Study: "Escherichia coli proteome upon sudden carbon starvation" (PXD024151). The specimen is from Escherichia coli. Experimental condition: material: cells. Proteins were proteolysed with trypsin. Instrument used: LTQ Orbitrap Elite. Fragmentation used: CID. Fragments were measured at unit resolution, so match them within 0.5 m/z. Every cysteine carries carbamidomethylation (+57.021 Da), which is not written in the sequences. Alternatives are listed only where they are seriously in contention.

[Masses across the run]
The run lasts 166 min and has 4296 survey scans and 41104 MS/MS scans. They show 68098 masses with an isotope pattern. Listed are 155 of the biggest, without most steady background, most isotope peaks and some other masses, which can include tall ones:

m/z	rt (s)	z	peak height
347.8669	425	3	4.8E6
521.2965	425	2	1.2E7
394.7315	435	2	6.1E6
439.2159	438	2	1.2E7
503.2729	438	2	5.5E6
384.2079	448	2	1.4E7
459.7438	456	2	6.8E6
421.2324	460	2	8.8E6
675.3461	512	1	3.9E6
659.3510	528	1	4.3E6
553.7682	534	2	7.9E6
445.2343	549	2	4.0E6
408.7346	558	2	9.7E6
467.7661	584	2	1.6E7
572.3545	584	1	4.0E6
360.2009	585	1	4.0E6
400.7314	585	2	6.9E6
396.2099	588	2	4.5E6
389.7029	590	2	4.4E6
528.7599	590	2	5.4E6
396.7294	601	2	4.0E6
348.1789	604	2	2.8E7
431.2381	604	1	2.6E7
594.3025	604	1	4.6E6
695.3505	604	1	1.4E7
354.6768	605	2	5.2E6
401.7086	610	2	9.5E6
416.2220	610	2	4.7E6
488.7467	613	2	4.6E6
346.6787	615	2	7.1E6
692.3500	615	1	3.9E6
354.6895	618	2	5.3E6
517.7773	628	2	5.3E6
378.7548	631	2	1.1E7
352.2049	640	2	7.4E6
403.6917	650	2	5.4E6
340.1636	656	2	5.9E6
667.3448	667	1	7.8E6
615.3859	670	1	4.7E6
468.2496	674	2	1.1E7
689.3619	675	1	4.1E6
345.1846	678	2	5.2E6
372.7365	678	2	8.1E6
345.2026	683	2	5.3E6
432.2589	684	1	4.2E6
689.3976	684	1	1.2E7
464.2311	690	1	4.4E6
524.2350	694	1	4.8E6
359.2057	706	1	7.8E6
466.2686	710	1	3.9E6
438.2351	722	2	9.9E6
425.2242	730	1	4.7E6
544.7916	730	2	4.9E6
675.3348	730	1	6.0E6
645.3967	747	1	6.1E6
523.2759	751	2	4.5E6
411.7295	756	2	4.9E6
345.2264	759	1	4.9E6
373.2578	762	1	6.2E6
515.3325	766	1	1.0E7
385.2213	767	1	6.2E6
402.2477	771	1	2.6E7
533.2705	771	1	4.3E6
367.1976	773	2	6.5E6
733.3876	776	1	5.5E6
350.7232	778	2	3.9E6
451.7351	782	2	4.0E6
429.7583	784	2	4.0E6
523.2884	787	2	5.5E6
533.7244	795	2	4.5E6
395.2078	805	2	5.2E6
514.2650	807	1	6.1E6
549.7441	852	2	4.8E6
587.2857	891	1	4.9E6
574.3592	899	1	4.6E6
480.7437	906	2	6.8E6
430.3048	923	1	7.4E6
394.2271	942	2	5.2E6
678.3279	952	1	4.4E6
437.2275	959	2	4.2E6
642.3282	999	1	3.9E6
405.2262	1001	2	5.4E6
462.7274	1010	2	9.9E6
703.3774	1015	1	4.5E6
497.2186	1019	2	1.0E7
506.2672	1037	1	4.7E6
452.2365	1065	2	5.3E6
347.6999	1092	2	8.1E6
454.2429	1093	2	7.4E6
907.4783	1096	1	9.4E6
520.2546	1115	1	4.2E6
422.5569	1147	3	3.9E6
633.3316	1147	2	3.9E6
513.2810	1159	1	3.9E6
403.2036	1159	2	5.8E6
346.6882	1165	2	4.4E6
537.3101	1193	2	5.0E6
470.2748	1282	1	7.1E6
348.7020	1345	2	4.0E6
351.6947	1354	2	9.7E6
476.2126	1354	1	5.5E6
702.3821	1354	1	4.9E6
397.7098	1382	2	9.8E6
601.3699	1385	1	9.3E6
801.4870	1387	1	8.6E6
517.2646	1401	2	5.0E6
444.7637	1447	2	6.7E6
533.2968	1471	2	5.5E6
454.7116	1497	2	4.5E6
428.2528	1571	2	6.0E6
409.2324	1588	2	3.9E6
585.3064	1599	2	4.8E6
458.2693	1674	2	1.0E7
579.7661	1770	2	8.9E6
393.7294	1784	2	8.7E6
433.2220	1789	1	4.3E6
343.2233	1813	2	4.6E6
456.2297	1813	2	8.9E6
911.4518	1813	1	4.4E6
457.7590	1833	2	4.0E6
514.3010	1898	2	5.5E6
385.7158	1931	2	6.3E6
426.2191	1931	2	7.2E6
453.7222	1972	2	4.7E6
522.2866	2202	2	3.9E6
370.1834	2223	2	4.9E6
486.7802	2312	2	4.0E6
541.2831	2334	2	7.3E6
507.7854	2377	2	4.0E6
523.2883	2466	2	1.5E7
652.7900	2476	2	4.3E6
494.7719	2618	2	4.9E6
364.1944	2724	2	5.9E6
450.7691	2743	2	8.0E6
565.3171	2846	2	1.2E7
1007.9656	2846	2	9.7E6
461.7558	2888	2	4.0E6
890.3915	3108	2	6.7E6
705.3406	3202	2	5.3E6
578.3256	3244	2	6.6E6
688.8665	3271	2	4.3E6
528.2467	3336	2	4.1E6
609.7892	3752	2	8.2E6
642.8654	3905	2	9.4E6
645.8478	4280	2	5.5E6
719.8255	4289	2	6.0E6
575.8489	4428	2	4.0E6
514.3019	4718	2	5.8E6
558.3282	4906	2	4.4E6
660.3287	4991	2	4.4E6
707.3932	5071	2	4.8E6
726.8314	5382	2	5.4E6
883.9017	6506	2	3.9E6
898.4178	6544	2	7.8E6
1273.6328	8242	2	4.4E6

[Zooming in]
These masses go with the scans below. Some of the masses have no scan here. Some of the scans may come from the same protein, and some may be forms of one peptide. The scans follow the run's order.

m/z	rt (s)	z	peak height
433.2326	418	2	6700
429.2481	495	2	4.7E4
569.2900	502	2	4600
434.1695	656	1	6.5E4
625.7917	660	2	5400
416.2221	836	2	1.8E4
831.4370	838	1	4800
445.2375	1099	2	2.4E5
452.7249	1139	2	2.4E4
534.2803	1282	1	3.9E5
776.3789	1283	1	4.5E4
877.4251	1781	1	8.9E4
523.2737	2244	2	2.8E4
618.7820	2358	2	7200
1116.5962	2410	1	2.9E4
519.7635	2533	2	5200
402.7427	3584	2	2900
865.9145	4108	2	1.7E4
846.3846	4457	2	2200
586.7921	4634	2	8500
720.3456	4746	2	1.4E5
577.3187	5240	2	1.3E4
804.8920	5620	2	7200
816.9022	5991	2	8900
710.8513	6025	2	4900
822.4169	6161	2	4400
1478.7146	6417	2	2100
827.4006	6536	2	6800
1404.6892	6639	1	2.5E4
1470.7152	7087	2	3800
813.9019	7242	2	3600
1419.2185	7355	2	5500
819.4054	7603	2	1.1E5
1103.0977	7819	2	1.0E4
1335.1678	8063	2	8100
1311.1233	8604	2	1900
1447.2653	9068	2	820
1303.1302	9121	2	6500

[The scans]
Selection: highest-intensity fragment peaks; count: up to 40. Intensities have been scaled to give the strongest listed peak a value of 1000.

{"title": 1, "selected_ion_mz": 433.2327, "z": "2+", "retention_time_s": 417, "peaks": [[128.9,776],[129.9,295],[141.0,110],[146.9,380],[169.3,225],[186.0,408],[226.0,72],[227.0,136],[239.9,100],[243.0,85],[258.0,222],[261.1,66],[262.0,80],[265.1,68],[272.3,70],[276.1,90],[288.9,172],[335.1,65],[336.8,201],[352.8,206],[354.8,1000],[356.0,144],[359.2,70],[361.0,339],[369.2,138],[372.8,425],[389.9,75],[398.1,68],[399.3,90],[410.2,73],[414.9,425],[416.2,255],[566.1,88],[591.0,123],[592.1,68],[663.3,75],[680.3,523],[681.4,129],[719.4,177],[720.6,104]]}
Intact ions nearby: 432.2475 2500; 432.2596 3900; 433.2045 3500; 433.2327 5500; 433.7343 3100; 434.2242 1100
Matches: not identified

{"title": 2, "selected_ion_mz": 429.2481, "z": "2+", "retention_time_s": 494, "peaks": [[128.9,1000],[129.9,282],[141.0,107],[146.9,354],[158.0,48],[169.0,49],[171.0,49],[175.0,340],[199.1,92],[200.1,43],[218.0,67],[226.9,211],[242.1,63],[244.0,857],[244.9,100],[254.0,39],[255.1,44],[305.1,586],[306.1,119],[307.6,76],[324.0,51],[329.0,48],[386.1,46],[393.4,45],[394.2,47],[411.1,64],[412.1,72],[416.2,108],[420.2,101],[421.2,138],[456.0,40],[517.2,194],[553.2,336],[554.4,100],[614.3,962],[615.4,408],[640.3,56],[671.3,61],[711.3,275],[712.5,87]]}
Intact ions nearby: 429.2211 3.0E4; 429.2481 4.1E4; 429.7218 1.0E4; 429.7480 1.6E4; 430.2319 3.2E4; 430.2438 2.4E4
Matches:
1. APLRDSAK, probability 99%
From: Antigen 43 (flu, P39180)
Identified fragments: 146.9 [y1] | 218.0 [y2] | 305.1 [y3] | 169.0 [b2] | 553.2 [b5] | 640.3 [b6] | 711.3 [b7] | 671.3 [y6-18] | 421.2 [b4-17] | 141.0 [a2] | 254.0 [a3] | 554.4 [b5 13C] | 712.5 [b7 13C]

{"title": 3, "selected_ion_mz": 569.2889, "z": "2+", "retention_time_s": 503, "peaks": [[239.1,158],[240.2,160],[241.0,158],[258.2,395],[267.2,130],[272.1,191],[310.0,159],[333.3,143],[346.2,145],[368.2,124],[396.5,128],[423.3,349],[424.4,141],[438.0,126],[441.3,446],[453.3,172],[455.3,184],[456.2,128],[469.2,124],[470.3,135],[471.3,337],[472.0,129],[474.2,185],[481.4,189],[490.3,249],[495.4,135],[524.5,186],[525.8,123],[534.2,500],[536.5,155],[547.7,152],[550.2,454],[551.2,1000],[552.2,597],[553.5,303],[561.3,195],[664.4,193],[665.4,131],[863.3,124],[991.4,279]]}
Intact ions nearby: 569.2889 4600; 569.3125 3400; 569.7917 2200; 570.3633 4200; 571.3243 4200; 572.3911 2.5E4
Matches:
1. TRDYQQAQK, probability 99%
From: Probable D,D-dipeptide-binding periplasmic protein DdpA (ddpA, P76128)
Identified fragments: 346.2 [y3] | 474.2 [y4] | 258.2 [b2] | 536.5 [b4] | 664.4 [b5] | 863.3 [b7] | 991.4 [b8] | 240.2 [b2-18]

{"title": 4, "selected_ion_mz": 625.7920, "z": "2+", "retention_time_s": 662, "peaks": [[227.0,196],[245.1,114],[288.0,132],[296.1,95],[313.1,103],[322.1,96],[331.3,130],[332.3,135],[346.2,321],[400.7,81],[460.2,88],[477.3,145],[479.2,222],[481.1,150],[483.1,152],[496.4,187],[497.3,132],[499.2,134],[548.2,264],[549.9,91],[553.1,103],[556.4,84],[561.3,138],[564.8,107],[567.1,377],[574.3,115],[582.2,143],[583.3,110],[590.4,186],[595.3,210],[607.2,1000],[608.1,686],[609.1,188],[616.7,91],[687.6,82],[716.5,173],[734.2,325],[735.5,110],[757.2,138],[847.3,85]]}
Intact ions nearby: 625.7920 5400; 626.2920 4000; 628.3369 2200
Matches:
1. EDGSQGEAMAKK, probability 99%
From: Uncharacterized lipoprotein YceB (yceB, P0AB26)
Identified fragments: 346.2 [y3] | 477.3 [y4] | 548.2 [y5] | 734.2 [y7] | 561.3 [y11(2+)] | 245.1 [b2] | 574.3 [b6] | 460.2 [y4-17] | 227.0 [b2-18] | 499.2 [b5-18] | 757.2 [b8-17] | 616.7 [parent-18(2+)]

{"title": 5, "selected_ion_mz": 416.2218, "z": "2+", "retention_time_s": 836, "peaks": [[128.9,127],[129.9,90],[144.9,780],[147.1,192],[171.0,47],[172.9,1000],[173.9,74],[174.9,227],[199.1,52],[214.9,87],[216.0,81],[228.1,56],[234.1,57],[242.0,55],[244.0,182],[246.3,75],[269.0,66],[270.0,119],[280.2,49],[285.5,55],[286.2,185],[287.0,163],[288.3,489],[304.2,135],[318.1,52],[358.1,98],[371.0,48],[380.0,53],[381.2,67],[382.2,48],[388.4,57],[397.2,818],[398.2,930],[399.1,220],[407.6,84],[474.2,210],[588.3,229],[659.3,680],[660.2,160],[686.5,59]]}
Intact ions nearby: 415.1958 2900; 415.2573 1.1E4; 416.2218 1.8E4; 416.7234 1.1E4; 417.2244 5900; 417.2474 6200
Matches:
1. TAANGIER, probability 99%
From: L-2-hydroxyglutarate dehydrogenase (lhgD, P37339)
Identified fragments: 174.9 [y1] | 304.2 [y2] | 474.2 [y4] | 588.3 [y5] | 659.3 [y6] | 172.9 [b2] | 244.0 [b3] | 358.1 [b4] | 397.2 [b5-18] | 144.9 [a2] | 660.2 [y6 13C]

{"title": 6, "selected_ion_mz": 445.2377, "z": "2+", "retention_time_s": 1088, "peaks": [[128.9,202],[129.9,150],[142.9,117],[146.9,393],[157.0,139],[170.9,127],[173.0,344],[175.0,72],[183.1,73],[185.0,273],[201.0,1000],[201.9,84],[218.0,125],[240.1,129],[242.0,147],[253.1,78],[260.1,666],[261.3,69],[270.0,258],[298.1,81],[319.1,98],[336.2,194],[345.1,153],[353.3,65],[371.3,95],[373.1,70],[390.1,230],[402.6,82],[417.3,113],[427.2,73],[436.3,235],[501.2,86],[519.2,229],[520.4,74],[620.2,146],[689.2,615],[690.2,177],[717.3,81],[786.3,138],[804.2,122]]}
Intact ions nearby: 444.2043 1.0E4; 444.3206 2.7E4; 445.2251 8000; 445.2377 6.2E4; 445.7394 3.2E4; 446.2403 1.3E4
Matches:
1. SLS[-18.0106]TEATAK, probability 85%
From: Small ribosomal subunit protein uS15 (rpsO, P0ADZ4)
Identified fragments: 146.9 [y1] | 218.0 [y2] | 319.1 [y3] | 390.1 [y4] | 519.2 [y5] | 260.1 [y5(2+)] | 620.2 [y6] | 689.2 [y7] | 345.1 [y7(2+)] | 201.0 [b2] | 270.0 [b3] | 128.9 [y1-18] | 373.1 [y4-17] | 501.2 [y5-18] | 183.1 [b2-18] | 353.3 [b4-18] | 173.0 [a2] | 242.0 [a3] | 436.3 [parent-18(2+)] | 690.2 [y7 13C]

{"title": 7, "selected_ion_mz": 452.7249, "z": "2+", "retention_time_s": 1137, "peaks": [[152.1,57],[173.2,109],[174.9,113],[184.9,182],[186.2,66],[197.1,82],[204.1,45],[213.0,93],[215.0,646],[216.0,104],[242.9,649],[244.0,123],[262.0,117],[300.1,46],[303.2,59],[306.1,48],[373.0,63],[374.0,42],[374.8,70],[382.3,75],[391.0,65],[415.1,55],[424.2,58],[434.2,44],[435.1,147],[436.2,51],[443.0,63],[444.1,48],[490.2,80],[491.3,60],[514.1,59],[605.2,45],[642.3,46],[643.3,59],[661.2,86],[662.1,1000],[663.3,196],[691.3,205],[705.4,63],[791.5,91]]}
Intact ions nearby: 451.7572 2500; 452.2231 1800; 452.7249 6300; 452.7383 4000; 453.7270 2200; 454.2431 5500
Matches:
1. LEGDVESR, probability 99%
From: AsmA family protein YhjG (yhjG, P37645)
Identified fragments: 174.9 [y1] | 262.0 [y2] | 391.0 [y3] | 490.2 [y4] | 605.2 [y5] | 303.2 [y5(2+)] | 662.1 [y6] | 791.5 [y7] | 242.9 [b2] | 300.1 [b3] | 415.1 [b4] | 514.1 [b5] | 643.3 [b6] | 373.0 [y3-18] | 215.0 [a2]

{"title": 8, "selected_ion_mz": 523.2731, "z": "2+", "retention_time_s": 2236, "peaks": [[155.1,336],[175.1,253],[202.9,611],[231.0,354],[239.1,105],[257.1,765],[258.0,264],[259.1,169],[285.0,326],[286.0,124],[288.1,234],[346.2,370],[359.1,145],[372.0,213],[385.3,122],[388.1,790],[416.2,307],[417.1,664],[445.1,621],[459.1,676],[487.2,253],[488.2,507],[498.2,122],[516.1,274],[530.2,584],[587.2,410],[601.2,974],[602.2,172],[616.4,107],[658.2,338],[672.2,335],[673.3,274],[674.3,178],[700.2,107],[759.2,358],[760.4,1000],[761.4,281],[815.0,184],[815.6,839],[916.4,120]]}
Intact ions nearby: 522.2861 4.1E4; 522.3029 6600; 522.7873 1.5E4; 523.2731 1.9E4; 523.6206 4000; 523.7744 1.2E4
Matches:
1. VMDVAAAPGSK, probability 99%
From: Ribosomal RNA small subunit methyltransferase F (rsmF, P76273)
Identified fragments: 388.1 [y4] | 459.1 [y5] | 530.2 [y6] | 601.2 [y7] | 700.2 [y8] | 231.0 [b2] | 445.1 [b4] | 516.1 [b5] | 587.2 [b6] | 658.2 [b7] | 498.2 [b5-18] | 202.9 [a2] | 417.1 [a4] | 602.2 [y7 13C]

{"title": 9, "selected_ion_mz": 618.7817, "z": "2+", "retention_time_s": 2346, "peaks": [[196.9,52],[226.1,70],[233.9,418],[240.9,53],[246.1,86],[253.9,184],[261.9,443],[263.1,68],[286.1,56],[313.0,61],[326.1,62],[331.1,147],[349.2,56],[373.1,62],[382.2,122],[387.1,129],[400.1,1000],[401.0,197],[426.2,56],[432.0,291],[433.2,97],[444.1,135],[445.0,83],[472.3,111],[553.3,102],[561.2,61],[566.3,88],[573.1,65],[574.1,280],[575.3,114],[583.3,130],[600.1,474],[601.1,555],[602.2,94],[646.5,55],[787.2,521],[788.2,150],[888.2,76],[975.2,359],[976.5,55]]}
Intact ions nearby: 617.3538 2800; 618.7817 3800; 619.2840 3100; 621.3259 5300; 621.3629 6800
Matches:
1. NFSTPEEQER, probability 99%
From: 3'-5' ssDNA/RNA exonuclease TatD (tatD, P27859)
Identified fragments: 561.2 [y4] | 787.2 [y6] | 888.2 [y7] | 975.2 [y8] | 261.9 [b2] | 349.2 [b3] | 286.1 [y2-18] | 331.1 [b3-18] | 233.9 [a2] | 432.0 [y3 or b4-18] | 788.2 [y6 13C]

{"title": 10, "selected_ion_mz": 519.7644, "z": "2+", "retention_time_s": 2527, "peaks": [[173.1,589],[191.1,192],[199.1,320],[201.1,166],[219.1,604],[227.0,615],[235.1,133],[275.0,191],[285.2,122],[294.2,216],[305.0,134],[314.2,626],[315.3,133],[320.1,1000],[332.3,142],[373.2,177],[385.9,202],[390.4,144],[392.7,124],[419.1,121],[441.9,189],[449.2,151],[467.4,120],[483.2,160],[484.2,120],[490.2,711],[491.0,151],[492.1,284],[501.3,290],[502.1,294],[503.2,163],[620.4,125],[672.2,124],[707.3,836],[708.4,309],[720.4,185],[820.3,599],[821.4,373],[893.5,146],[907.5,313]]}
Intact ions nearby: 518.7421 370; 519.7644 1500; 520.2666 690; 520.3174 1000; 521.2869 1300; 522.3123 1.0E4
Against scan 6, the neutral mass is about 149.05 Da heavier. The peaks in common include scan 6's y4 and y6. Shifted by that mass: scan 6's b3 to 419.1 (b4 here).
Matches:
1. MSLSTEATAK, probability 99%
From: Small ribosomal subunit protein uS15 (rpsO, P0ADZ4)
Identified fragments: 390.4 [y4] | 620.4 [y6] | 707.3 [y7] | 820.3 [y8] | 907.5 [y9] | 219.1 [b2] | 419.1 [b4] | 720.4 [b7] | 373.2 [y4-17] | 501.3 [y5-18] | 314.2 [b3-18] | 191.1 [a2] | 201.1 [b2-18 or y2-17] | 708.4 [y7 13C]

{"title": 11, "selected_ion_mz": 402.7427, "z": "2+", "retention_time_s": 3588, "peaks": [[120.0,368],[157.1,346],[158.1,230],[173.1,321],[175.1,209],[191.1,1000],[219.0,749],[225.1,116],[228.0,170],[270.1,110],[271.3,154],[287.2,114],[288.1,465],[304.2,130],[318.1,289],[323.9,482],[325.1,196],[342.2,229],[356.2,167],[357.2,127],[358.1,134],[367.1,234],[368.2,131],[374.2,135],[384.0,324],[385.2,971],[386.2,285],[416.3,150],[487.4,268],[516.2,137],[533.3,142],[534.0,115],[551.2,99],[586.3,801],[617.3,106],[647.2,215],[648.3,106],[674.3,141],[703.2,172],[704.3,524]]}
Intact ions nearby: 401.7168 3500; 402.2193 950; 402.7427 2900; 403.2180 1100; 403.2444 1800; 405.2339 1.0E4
Matches:
1. AFVAQLR, probability 99%
From: 3'-5' ssDNA/RNA exonuclease TatD (tatD, P27859)
Identified fragments: 175.1 [y1] | 288.1 [y2] | 416.3 [y3] | 487.4 [y4] | 586.3 [y5] | 219.0 [b2] | 318.1 [b3] | 157.1 [y1-18] | 270.1 [y2-18] | 191.1 [a2] | 120.0 [imm. F]

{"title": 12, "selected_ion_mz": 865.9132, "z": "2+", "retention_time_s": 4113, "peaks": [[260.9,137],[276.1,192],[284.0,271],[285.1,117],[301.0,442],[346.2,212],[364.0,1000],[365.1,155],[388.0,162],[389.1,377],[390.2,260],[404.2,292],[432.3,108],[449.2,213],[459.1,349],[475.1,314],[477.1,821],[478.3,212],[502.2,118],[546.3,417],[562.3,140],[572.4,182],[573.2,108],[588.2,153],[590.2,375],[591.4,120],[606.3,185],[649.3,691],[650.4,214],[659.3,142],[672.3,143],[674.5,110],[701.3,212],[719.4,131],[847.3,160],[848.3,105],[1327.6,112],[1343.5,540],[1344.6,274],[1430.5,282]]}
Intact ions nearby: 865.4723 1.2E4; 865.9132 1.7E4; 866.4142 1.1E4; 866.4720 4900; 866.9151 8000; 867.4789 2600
Matches:
1. NWSPESNQEIAATQR, probability 99%
From: Ribosomal RNA small subunit methyltransferase F (rsmF, P76273)
Identified fragments: 404.2 [y3] | 475.1 [y4] | 546.3 [y5] | 659.3 [y6] | 459.1 [y8(2+)] | 1343.5 [y12] | 672.3 [y12(2+)] | 1430.5 [y13] | 301.0 [b2] | 388.0 [b3] | 701.3 [b6] | 1327.6 [b12] | 284.0 [b2-17] | 1344.6 [y12 13C]

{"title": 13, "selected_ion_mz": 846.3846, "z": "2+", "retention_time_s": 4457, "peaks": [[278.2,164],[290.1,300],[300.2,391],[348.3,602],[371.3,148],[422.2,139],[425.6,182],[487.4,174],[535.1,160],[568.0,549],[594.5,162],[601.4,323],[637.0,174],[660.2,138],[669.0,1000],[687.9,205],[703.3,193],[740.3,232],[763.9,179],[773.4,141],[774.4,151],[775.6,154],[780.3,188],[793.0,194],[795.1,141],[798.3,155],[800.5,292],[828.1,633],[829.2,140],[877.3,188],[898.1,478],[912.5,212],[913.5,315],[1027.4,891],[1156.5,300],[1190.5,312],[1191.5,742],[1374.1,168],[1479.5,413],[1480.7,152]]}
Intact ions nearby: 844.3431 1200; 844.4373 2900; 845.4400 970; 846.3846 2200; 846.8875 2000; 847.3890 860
Matches: unidentified

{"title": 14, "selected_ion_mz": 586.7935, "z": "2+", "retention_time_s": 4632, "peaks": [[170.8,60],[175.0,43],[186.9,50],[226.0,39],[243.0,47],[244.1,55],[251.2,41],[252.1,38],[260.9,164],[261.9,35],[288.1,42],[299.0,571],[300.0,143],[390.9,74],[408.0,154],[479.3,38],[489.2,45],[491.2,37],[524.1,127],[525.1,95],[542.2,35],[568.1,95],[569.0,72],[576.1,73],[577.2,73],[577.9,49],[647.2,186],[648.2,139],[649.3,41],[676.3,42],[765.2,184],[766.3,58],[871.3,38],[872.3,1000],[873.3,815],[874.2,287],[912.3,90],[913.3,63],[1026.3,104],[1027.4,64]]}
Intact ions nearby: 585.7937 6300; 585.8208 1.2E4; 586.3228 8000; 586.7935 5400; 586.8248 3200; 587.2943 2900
Matches:
1. SVDALHAAFNQ, probability 90%
From: L-2-hydroxyglutarate dehydrogenase (lhgD, P37339)
Identified fragments: 260.9 [y2] | 408.0 [y3] | 479.3 [y4] | 871.3 [y8] | 186.9 [b2] | 765.2 [b8] | 912.3 [b9] | 1026.3 [b10] | 243.0 [y2-18] | 676.3 [b7-18] | 766.3 [b8 13C] | 913.3 [b9 13C] | 1027.4 [b10 13C]

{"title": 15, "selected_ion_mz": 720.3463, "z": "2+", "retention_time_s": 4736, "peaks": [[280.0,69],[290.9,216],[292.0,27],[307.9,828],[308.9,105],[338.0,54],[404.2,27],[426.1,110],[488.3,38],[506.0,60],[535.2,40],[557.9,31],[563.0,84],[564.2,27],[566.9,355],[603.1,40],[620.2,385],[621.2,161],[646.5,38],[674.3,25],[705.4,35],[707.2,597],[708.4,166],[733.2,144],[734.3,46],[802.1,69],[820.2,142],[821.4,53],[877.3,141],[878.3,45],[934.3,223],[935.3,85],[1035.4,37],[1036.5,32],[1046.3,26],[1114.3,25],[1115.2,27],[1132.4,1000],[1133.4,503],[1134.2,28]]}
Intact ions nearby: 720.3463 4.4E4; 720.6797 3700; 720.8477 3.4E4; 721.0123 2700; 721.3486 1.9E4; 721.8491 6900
Matches:
1. FCPTGGISPANYR, probability 99%
From: KHG/KDPG aldolase (eda, P0A957)
Identified fragments: 338.0 [y2] | 620.2 [y5] | 707.2 [y6] | 877.3 [y8] | 934.3 [y9] | 1035.4 [y10] | 1132.4 [y11] | 566.9 [y11(2+)] | 307.9 [b2] | 563.0 [b5] | 733.2 [b7] | 603.1 [y5-17] | 1114.3 [y11-18] | 290.9 [b2-17] | 280.0 [a2] | 535.2 [a5] | 820.2 [b8 or y7] | 621.2 [y5 13C] | 734.3 [b7 13C] | 878.3 [y8 13C] | 935.3 [y9 13C] | 1133.4 [y11 13C]

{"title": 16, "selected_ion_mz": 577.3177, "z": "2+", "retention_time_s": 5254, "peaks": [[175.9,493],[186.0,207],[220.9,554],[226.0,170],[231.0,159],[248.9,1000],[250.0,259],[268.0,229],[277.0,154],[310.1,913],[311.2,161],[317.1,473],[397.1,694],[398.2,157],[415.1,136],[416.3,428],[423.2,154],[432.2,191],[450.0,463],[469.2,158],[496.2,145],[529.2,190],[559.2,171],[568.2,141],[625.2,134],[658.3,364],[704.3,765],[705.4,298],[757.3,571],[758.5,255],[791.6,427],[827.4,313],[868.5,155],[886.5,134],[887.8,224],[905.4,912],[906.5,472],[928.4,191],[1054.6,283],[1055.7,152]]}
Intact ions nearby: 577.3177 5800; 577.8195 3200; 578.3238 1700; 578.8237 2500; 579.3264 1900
Matches:
1. FTNSPLAIYK, probability 99%
From: UDP-galactopyranose mutase (glf, P37747)
Identified fragments: 310.1 [y2] | 423.2 [y3] | 704.3 [y6] | 905.4 [y8] | 248.9 [b2] | 450.0 [b4] | 231.0 [b2-18] | 432.2 [b4-18] | 568.2 [parent-18(2+)] | 705.4 [y6 13C] | 906.5 [y8 13C]

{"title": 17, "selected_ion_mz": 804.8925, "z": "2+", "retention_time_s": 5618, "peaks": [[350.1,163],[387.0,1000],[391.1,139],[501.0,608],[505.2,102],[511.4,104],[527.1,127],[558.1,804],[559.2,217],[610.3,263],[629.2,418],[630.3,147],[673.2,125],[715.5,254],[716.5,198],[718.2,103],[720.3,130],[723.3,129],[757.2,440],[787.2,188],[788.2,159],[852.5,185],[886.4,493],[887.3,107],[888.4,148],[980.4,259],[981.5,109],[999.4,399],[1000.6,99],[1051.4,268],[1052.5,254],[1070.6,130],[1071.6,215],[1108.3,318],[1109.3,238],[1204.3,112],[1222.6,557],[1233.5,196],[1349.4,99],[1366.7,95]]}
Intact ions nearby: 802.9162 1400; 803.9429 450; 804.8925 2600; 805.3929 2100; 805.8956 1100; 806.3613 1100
Matches:
1. IFDYALEQAGNPDR, probability 99%
From: Pyrimidine 5'-nucleotidase YjjG (yjjG, P0A8Y2)
Identified fragments: 387.0 [y3] | 501.0 [y4] | 558.1 [y5] | 629.2 [y6] | 757.2 [y7] | 886.4 [y8] | 999.4 [y9] | 1070.6 [y10] | 1233.5 [y11] | 610.3 [b5] | 723.3 [b6] | 852.5 [b7] | 980.4 [b8] | 1051.4 [b9] | 1108.3 [b10] | 1222.6 [b11] | 559.2 [y5 13C] | 630.3 [y6 13C] | 887.3 [y8 13C] | 981.5 [b8 13C] | 1000.6 [y9 13C] | 1109.3 [b10 13C]

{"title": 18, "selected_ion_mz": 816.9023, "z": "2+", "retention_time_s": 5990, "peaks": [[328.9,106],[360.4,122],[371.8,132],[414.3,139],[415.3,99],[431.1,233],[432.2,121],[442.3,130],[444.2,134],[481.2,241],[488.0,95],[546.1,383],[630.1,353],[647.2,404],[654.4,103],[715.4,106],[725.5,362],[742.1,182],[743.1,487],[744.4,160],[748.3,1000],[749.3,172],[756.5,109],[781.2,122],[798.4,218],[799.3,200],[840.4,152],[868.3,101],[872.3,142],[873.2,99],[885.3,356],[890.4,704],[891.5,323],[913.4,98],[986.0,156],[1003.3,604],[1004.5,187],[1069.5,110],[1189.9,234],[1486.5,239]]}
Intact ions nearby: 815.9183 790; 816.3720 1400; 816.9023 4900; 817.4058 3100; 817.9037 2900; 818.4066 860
Matches:
1. GEDAAWLAATTDANVK, probability 99%
From: 3'-5' ssDNA/RNA exonuclease TatD (tatD, P27859)
Identified fragments: 360.4 [y3] | 431.1 [y4] | 546.1 [y5] | 647.2 [y6] | 748.3 [y7] | 890.4 [y9] | 1003.3 [y10] | 444.2 [b5] | 630.1 [b6] | 743.1 [b7] | 885.3 [b9] | 1486.5 [b15] | 414.3 [y4-17] | 872.3 [y9-18] | 1069.5 [b11-18] | 749.3 [y7 13C] | 873.2 [y9-18 13C] | 891.5 [y9 13C] | 1004.5 [y10 13C]

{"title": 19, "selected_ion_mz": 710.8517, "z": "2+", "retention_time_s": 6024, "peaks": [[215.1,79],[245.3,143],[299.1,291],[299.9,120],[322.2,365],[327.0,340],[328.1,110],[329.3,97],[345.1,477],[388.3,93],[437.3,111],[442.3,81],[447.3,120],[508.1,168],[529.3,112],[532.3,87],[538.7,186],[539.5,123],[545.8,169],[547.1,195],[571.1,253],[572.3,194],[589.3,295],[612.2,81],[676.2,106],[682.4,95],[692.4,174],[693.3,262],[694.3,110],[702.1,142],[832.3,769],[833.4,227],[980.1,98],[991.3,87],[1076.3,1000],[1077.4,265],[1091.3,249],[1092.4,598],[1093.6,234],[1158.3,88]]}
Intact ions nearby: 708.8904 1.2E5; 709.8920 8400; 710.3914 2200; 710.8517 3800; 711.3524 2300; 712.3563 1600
Matches:
1. GEGTPFPVQADFR, probability 99%
From: AsmA family protein YhjG (yhjG, P37645)
Identified fragments: 322.2 [y2] | 437.3 [y3] | 508.1 [y4] | 832.3 [y7] | 1076.3 [y9] | 538.7 [y9(2+)] | 682.4 [y12(2+)] | 345.1 [b4] | 442.3 [b5] | 589.3 [b6] | 327.0 [b4-18] | 571.1 [b6-18] | 833.4 [y7 13C] | 1077.4 [y9 13C]

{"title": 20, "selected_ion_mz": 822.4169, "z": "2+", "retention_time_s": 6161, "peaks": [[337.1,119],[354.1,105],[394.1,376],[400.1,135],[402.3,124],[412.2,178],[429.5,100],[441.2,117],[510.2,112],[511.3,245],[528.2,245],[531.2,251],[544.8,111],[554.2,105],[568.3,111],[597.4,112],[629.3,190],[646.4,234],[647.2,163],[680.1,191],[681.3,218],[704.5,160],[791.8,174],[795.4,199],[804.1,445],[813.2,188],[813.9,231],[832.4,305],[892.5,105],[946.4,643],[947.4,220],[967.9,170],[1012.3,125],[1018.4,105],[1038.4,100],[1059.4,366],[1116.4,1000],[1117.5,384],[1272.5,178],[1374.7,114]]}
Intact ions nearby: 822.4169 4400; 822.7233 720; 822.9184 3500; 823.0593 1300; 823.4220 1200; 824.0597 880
Matches:
1. QAATGVGLNWDENLR, probability 99%
From: Ribosomal RNA small subunit methyltransferase F (rsmF, P76273)
Identified fragments: 402.3 [y3] | 531.2 [y4] | 646.4 [y5] | 832.4 [y6] | 946.4 [y7] | 1059.4 [y8] | 1116.4 [y9] | 1272.5 [y11] | 528.2 [b6] | 629.3 [y5-17] | 354.1 [b4-18] | 412.2 [b5-17] | 510.2 [b6-18] | 511.3 [b6-17] | 568.3 [b7-17] | 681.3 [b8-17] | 795.4 [b9-17] | 813.2 [parent-18(2+)] | 947.4 [y7 13C] | 1117.5 [y9 13C]

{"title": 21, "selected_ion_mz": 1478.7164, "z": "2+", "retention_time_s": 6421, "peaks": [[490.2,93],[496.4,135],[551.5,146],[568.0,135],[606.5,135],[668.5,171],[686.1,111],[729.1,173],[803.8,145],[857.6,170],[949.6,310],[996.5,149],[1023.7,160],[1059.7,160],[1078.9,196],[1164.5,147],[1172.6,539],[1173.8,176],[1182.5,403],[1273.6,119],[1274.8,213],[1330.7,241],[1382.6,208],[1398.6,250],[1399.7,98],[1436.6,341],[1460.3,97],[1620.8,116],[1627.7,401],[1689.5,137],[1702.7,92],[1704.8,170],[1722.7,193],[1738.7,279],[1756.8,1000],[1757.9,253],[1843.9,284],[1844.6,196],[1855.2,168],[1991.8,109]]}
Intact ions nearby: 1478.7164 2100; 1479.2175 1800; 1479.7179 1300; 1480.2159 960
Matches:
1. VGTSTAGSGM[+15.9949]TFSPSQNGTSLDLQAGLEAR, probability 60%
From: Antigen 43 (flu, P39180), if the peptide is right
Identified fragments: 857.6 [y8] | 1172.6 [y11] | 1273.6 [y12] | 1330.7 [y13] | 1756.8 [y17] | 1843.9 [y18] | 996.5 [y19(2+)] | 1182.5 [b13-18] | 1757.9 [y17 13C]

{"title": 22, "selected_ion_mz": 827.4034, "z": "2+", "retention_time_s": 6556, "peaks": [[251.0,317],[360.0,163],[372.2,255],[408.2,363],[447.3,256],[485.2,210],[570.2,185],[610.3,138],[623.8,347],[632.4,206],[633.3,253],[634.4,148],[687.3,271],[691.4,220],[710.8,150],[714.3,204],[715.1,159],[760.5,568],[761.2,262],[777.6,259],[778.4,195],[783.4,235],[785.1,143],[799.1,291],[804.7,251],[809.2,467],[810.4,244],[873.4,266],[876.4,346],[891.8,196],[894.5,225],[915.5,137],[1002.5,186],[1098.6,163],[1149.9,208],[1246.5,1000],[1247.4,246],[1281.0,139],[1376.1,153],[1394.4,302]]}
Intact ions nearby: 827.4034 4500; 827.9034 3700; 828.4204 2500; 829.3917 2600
Matches:
1. MFEPM[+15.9949]ELTNDAVIK, probability 99%
From: Cell division protein FtsZ (ftsZ, P0A9A8)
Identified fragments: 760.5 [y7] | 873.4 [y8] | 1002.5 [y9] | 1246.5 [y11] | 623.8 [y11(2+)] | 408.2 [b3] | 894.5 [b7] | 1394.4 [b12] | 876.4 [b7-18] | 251.0 [a2] | 1247.4 [y11 13C]

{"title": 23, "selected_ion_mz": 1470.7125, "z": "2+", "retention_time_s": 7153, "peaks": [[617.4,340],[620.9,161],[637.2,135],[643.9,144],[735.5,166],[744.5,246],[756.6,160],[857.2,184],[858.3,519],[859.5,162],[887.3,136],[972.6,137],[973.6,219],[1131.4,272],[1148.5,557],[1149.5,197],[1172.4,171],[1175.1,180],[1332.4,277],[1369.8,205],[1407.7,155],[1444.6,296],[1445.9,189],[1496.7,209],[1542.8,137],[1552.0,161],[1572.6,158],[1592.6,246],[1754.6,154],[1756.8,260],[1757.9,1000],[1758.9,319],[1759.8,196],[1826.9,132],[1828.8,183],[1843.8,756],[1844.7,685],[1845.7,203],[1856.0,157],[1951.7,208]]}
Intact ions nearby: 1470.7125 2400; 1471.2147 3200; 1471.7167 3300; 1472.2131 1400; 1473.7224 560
Matches:
1. VGTSTAGSGMTFSPSQNGTSLDLQAGLEAR, probability 90%
From: Antigen 43 (flu, P39180)
Identified fragments: 744.5 [y7] | 857.2 [y8] | 972.6 [y9] | 1172.4 [y11] | 1444.6 [y14] | 1572.6 [y15] | 1756.8 [y17] | 1843.8 [y18] | 1496.7 [b16] | 1826.9 [y18-17] | 1131.4 [y22-18(2+)] | 1175.1 [y23-18(2+)] | 1592.6 [b17-18] | 1951.7 [b21-17] | 1844.7 [y18 13C]

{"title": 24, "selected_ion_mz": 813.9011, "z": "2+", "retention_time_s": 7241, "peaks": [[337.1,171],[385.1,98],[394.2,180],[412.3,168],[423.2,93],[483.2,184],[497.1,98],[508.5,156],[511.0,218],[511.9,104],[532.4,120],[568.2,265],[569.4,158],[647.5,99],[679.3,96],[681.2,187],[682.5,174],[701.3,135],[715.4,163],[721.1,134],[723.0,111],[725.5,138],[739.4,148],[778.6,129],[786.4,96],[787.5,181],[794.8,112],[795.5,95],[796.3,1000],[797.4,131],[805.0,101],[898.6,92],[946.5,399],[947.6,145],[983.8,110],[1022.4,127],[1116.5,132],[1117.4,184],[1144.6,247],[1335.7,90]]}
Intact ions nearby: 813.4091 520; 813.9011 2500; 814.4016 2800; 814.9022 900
Against scan 20, the neutral mass is about 17.03 Da lighter. The peaks in common include scan 20's y7 and y9. Shifted by that mass: scan 20's b6 to 511.0.
Matches:
1. [-17.0265]-QAATGVGLNWDENLR, probability 90%
From: Ribosomal RNA small subunit methyltransferase F (rsmF, P76273)
Identified fragments: 946.5 [y7] | 1116.5 [y9] | 723.0 [y13(2+)] | 412.3 [b5] | 511.0 [b6] | 568.2 [b7] | 681.2 [b8] | 795.5 [b9] | 385.1 [y3-17] | 337.1 [b4-18] | 394.2 [b5-18] | 483.2 [a6] | 805.0 [parent-18(2+)] | 947.6 [y7 13C]

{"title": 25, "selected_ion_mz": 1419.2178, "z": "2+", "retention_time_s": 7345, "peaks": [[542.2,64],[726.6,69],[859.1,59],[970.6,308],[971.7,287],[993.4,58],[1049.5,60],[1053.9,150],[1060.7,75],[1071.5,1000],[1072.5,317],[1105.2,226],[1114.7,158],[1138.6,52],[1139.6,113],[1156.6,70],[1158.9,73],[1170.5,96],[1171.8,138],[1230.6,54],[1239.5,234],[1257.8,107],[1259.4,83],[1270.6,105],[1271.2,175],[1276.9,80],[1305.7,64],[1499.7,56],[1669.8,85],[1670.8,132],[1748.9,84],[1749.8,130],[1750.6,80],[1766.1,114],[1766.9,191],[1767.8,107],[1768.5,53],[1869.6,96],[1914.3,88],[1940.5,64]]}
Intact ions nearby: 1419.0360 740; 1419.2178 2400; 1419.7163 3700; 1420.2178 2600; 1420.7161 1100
Matches:
1. [-17.0265]-QANVSQPDTPFGGGQTVVTPQTQIDLR, probability 60%
From: Flagellar P-ring protein (flgI, P58203), if the peptide is right
Identified fragments: 970.6 [y8] | 1071.5 [y9] | 1170.5 [y10] | 1669.8 [y16] | 1271.2 [y24(2+)] | 1766.9 [b18] | 1105.2 [y21-18(2+)] | 1748.9 [b18-18] | 1749.8 [b18-17] | 993.4 [a10] | 1072.5 [y9 13C] | 1767.8 [b18 13C]

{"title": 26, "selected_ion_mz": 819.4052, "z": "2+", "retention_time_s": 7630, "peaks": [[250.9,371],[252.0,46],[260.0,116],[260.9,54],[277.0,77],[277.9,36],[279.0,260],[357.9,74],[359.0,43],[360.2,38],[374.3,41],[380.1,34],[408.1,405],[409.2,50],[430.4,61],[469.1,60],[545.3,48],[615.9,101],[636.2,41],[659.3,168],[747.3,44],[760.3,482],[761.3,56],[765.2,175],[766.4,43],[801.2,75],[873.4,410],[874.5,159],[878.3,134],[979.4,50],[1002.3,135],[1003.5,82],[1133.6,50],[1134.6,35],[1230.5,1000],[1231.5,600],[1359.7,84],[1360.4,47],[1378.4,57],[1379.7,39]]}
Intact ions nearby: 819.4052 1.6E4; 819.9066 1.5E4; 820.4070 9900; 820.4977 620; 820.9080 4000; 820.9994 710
Relative to scan 22, the neutral mass is about 16.00 Da lighter. The peaks in common include scan 22's b3, y7, y8 and y9. Shifted by that mass, divided by the ion's charge: scan 22's b7 to 878.3, b12 to 1378.4, y11 to 1230.5, y11(2+) to 615.9.
Matches:
1. MFEPMELTNDAVIK, probability 99%
From: Cell division protein FtsZ (ftsZ, P0A9A8)
Identified fragments: 260.0 [y2] | 430.4 [y4] | 545.3 [y5] | 659.3 [y6] | 760.3 [y7] | 873.4 [y8] | 1002.3 [y9] | 1133.6 [y10] | 1230.5 [y11] | 615.9 [y11(2+)] | 1359.7 [y12] | 279.0 [b2] | 408.1 [b3] | 636.2 [b5] | 765.2 [b6] | 878.3 [b7] | 979.4 [b8] | 1378.4 [b12] | 747.3 [b6-18] | 250.9 [a2] | 380.1 [a3] | 409.2 [b3 13C] | 761.3 [y7 13C] | 766.4 [b6 13C] | 874.5 [y8 13C] | 1134.6 [y10 13C] | 1231.5 [y11 13C]

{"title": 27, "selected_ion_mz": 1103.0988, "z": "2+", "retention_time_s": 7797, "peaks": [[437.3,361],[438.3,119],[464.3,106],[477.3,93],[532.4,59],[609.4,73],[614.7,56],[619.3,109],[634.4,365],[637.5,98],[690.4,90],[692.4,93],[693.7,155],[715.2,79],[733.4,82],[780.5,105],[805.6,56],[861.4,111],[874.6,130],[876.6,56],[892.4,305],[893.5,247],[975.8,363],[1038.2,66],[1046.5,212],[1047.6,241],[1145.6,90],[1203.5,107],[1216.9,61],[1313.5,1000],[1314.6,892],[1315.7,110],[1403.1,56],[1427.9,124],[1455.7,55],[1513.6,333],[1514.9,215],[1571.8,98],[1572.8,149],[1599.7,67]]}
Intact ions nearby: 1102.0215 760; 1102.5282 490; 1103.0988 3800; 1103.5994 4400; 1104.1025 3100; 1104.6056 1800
Matches:
1. AALPPEISLPAVGQGAVGIECR, probability 90%
From: Porphobilinogen deaminase (hemC, Q8XAP3)
Identified fragments: 464.3 [y3] | 634.4 [y5] | 733.4 [y6] | 861.4 [y8] | 1046.5 [y10] | 1145.6 [y11] | 1313.5 [y13] | 1513.6 [y15] | 975.8 [y19(2+)] | 692.4 [b7] | 892.4 [b9] | 1216.9 [b13] | 1571.8 [b17] | 715.2 [y6-18] | 874.6 [b9-18] | 1455.7 [b16-17] | 1314.6 [y13 13C]

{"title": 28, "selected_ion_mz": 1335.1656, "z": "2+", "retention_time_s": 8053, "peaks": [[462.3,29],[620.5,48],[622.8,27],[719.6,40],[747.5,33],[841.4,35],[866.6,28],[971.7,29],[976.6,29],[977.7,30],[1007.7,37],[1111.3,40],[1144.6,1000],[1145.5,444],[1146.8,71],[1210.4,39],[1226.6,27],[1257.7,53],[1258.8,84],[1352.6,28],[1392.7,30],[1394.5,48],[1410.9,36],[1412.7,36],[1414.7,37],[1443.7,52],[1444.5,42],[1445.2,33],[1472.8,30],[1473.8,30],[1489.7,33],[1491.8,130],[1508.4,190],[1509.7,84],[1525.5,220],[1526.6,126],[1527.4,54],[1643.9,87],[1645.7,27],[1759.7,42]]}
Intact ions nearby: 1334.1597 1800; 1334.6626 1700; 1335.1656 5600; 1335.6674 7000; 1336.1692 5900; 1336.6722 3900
Matches:
1. DAFVSNNYDSLDALPAGSIVGTSSLR, probability 90%
From: Porphobilinogen deaminase (hemC, Q8XAP3)
Identified fragments: 462.3 [y4] | 620.5 [y6] | 719.6 [y7] | 976.6 [y10] | 1144.6 [y12] | 1257.7 [y13] | 1443.7 [y15] | 1643.9 [y17] | 1226.6 [b11] | 1412.7 [b13] | 1525.5 [b14] | 1394.5 [b13-18] | 1508.4 [b14-17] | 1145.5 [y12 13C] | 1526.6 [b14 13C]

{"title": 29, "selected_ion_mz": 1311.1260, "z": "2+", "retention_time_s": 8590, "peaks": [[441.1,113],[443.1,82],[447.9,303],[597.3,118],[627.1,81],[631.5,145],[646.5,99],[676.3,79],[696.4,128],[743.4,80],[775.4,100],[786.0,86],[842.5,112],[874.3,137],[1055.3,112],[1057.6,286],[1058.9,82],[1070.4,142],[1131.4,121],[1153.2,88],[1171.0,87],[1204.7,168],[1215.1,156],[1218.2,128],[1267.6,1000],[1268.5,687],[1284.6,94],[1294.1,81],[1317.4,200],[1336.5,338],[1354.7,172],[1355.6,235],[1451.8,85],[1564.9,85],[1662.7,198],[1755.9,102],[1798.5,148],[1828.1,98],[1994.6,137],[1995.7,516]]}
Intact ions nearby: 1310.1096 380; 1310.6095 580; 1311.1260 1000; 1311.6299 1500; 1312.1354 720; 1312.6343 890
Matches:
1. DGEVLLPAAEDMLPIACQM[+15.9949]FAEGK, probability 60%
From: tRNA threonylcarbamoyladenosine biosynthesis protein TsaB (tsaB, P76256), if the peptide is right
Identified fragments: 1057.6 [y9] | 1267.6 [y11] | 1755.9 [y15] | 627.1 [b6] | 1354.7 [b13] | 1451.8 [b14] | 1564.9 [b15] | 1336.5 [b13-18] | 696.4 [a7] | 1268.5 [y11 13C]

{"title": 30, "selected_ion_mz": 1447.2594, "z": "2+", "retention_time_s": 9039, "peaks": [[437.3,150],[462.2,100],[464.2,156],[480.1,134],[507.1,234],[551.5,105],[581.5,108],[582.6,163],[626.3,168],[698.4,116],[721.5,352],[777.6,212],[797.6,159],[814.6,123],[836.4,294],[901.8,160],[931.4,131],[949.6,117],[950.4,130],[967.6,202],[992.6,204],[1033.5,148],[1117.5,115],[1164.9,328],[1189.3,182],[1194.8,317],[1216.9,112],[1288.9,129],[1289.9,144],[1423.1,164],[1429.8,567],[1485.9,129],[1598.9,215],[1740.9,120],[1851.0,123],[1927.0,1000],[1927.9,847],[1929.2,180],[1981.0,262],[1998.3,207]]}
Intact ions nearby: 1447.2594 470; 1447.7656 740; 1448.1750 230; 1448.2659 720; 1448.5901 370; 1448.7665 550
Matches:
1. AATEGTIPLIPGISTVSELM[+15.9949]LGMDYGLK, probability 55%
From: KHG/KDPG aldolase (eda, P0A957), if the peptide is right
Identified fragments: 480.1 [y4] | 1927.0 [y18] | 967.6 [b10] | 1423.1 [b15] | 1851.0 [b19] | 1998.3 [b20] | 626.3 [b7-18] | 836.4 [b9-18] | 949.6 [b10-18] | 1216.9 [b13-18] | 1927.9 [y18 13C]

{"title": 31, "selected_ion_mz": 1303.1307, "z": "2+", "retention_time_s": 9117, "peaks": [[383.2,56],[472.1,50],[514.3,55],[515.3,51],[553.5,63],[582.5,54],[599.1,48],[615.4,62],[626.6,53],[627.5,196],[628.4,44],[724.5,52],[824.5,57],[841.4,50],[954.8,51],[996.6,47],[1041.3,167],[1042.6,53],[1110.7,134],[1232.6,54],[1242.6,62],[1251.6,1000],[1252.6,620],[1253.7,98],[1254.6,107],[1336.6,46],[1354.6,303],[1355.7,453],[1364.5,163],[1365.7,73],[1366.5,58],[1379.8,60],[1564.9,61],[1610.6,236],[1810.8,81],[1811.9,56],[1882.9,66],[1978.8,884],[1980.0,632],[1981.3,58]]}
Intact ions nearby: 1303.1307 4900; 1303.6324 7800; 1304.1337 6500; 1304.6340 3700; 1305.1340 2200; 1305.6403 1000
Matches:
1. DGEVLLPAAEDMLPIACQMFAEGK, probability 90%
From: tRNA threonylcarbamoyladenosine biosynthesis protein TsaB (tsaB, P76256)
Identified fragments: 1041.3 [y9] | 1251.6 [y11] | 1364.5 [y12] | 1610.6 [y14] | 1810.8 [y16] | 1978.8 [y18] | 514.3 [b5] | 627.5 [b6] | 724.5 [b7] | 1110.7 [b11] | 1354.6 [b13] | 1564.9 [b15] | 383.2 [b4-18] | 1336.6 [b13-18] | 599.1 [a6] | 628.4 [b6 13C] | 1252.6 [y11 13C] | 1365.7 [y12 13C] | 1811.9 [y16 13C] | 1980.0 [y18 13C]

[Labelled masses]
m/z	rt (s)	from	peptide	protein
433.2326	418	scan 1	unassigned	-
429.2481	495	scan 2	APLRDSAK	flu
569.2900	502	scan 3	TRDYQQAQK	ddpA
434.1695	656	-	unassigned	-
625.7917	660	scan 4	EDGSQGEAMAKK	yceB
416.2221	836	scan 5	TAANGIER	lhgD
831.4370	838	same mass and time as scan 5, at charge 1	TAANGIER	lhgD
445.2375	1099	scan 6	SLS[-18.0106]TEATAK	rpsO
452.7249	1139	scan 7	LEGDVESR	yhjG
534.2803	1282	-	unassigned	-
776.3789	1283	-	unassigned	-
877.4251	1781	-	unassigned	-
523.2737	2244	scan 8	VMDVAAAPGSK	rsmF
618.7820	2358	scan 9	NFSTPEEQER	tatD
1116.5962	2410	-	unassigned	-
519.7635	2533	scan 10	MSLSTEATAK	rpsO
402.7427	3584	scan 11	AFVAQLR	tatD
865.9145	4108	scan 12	NWSPESNQEIAATQR	rsmF
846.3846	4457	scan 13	unassigned	-
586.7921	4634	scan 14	SVDALHAAFNQ	lhgD
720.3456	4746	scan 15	FCPTGGISPANYR	eda
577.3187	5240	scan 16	FTNSPLAIYK	glf
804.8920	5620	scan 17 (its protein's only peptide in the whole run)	IFDYALEQAGNPDR	yjjG (rests on one peptide)
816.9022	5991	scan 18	GEDAAWLAATTDANVK	tatD
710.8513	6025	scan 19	GEGTPFPVQADFR	yhjG
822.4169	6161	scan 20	QAATGVGLNWDENLR	rsmF
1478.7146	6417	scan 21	VGTSTAGSGM[+15.9949]TFSPSQNGTSLDLQAGLEAR (uncertain)	flu, if the peptide is right
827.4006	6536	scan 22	MFEPM[+15.9949]ELTNDAVIK	ftsZ
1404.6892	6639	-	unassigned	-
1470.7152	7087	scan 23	VGTSTAGSGMTFSPSQNGTSLDLQAGLEAR	flu
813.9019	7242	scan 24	[-17.0265]-QAATGVGLNWDENLR	rsmF
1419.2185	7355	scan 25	[-17.0265]-QANVSQPDTPFGGGQTVVTPQTQIDLR (uncertain)	flgI, if the peptide is right
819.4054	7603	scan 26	MFEPMELTNDAVIK	ftsZ
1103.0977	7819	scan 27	AALPPEISLPAVGQGAVGIECR	hemC
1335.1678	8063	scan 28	DAFVSNNYDSLDALPAGSIVGTSSLR	hemC
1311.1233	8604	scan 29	DGEVLLPAAEDMLPIACQM[+15.9949]FAEGK (uncertain)	tsaB, if the peptide is right
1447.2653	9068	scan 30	AATEGTIPLIPGISTVSELM[+15.9949]LGMDYGLK (uncertain)	eda, if the peptide is right
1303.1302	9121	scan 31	DGEVLLPAAEDMLPIACQMFAEGK	tsaB

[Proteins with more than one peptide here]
- Scans 2 and 23: 2 peptides of Antigen 43 (flu, P39180). These scans cover residues 940-947 and 975-1004 of its 1039 residues. Scan 21 may belong here too.
- Scans 5 and 14: 2 peptides of L-2-hydroxyglutarate dehydrogenase (lhgD, P37339). These scans cover residues 109-116 and 412-422 of its 422 residues.
- Scans 6 and 10: 2 peptides of Small ribosomal subunit protein uS15 (rpsO, P0ADZ4). These scans cover residues 1-10 of its 89 residues.
- Scans 7 and 19: 2 peptides of AsmA family protein YhjG (yhjG, P37645). These scans cover residues 244-256 and 352-359 of its 686 residues.
- Scans 8, 12, 20 and 24: 3 peptides of Ribosomal RNA small subunit methyltransferase F (rsmF, P76273). These scans cover residues 121-131, 212-226 and 342-356 of its 479 residues.
- Scans 9, 11 and 18: 3 peptides of 3'-5' ssDNA/RNA exonuclease TatD (tatD, P27859). These scans cover residues 99-115 and 238-253 of its 260 residues.
- Scans 27 and 28: 2 peptides of Porphobilinogen deaminase (hemC, Q8XAP3). These scans cover residues 106-131 and 185-206 of its 313 residues.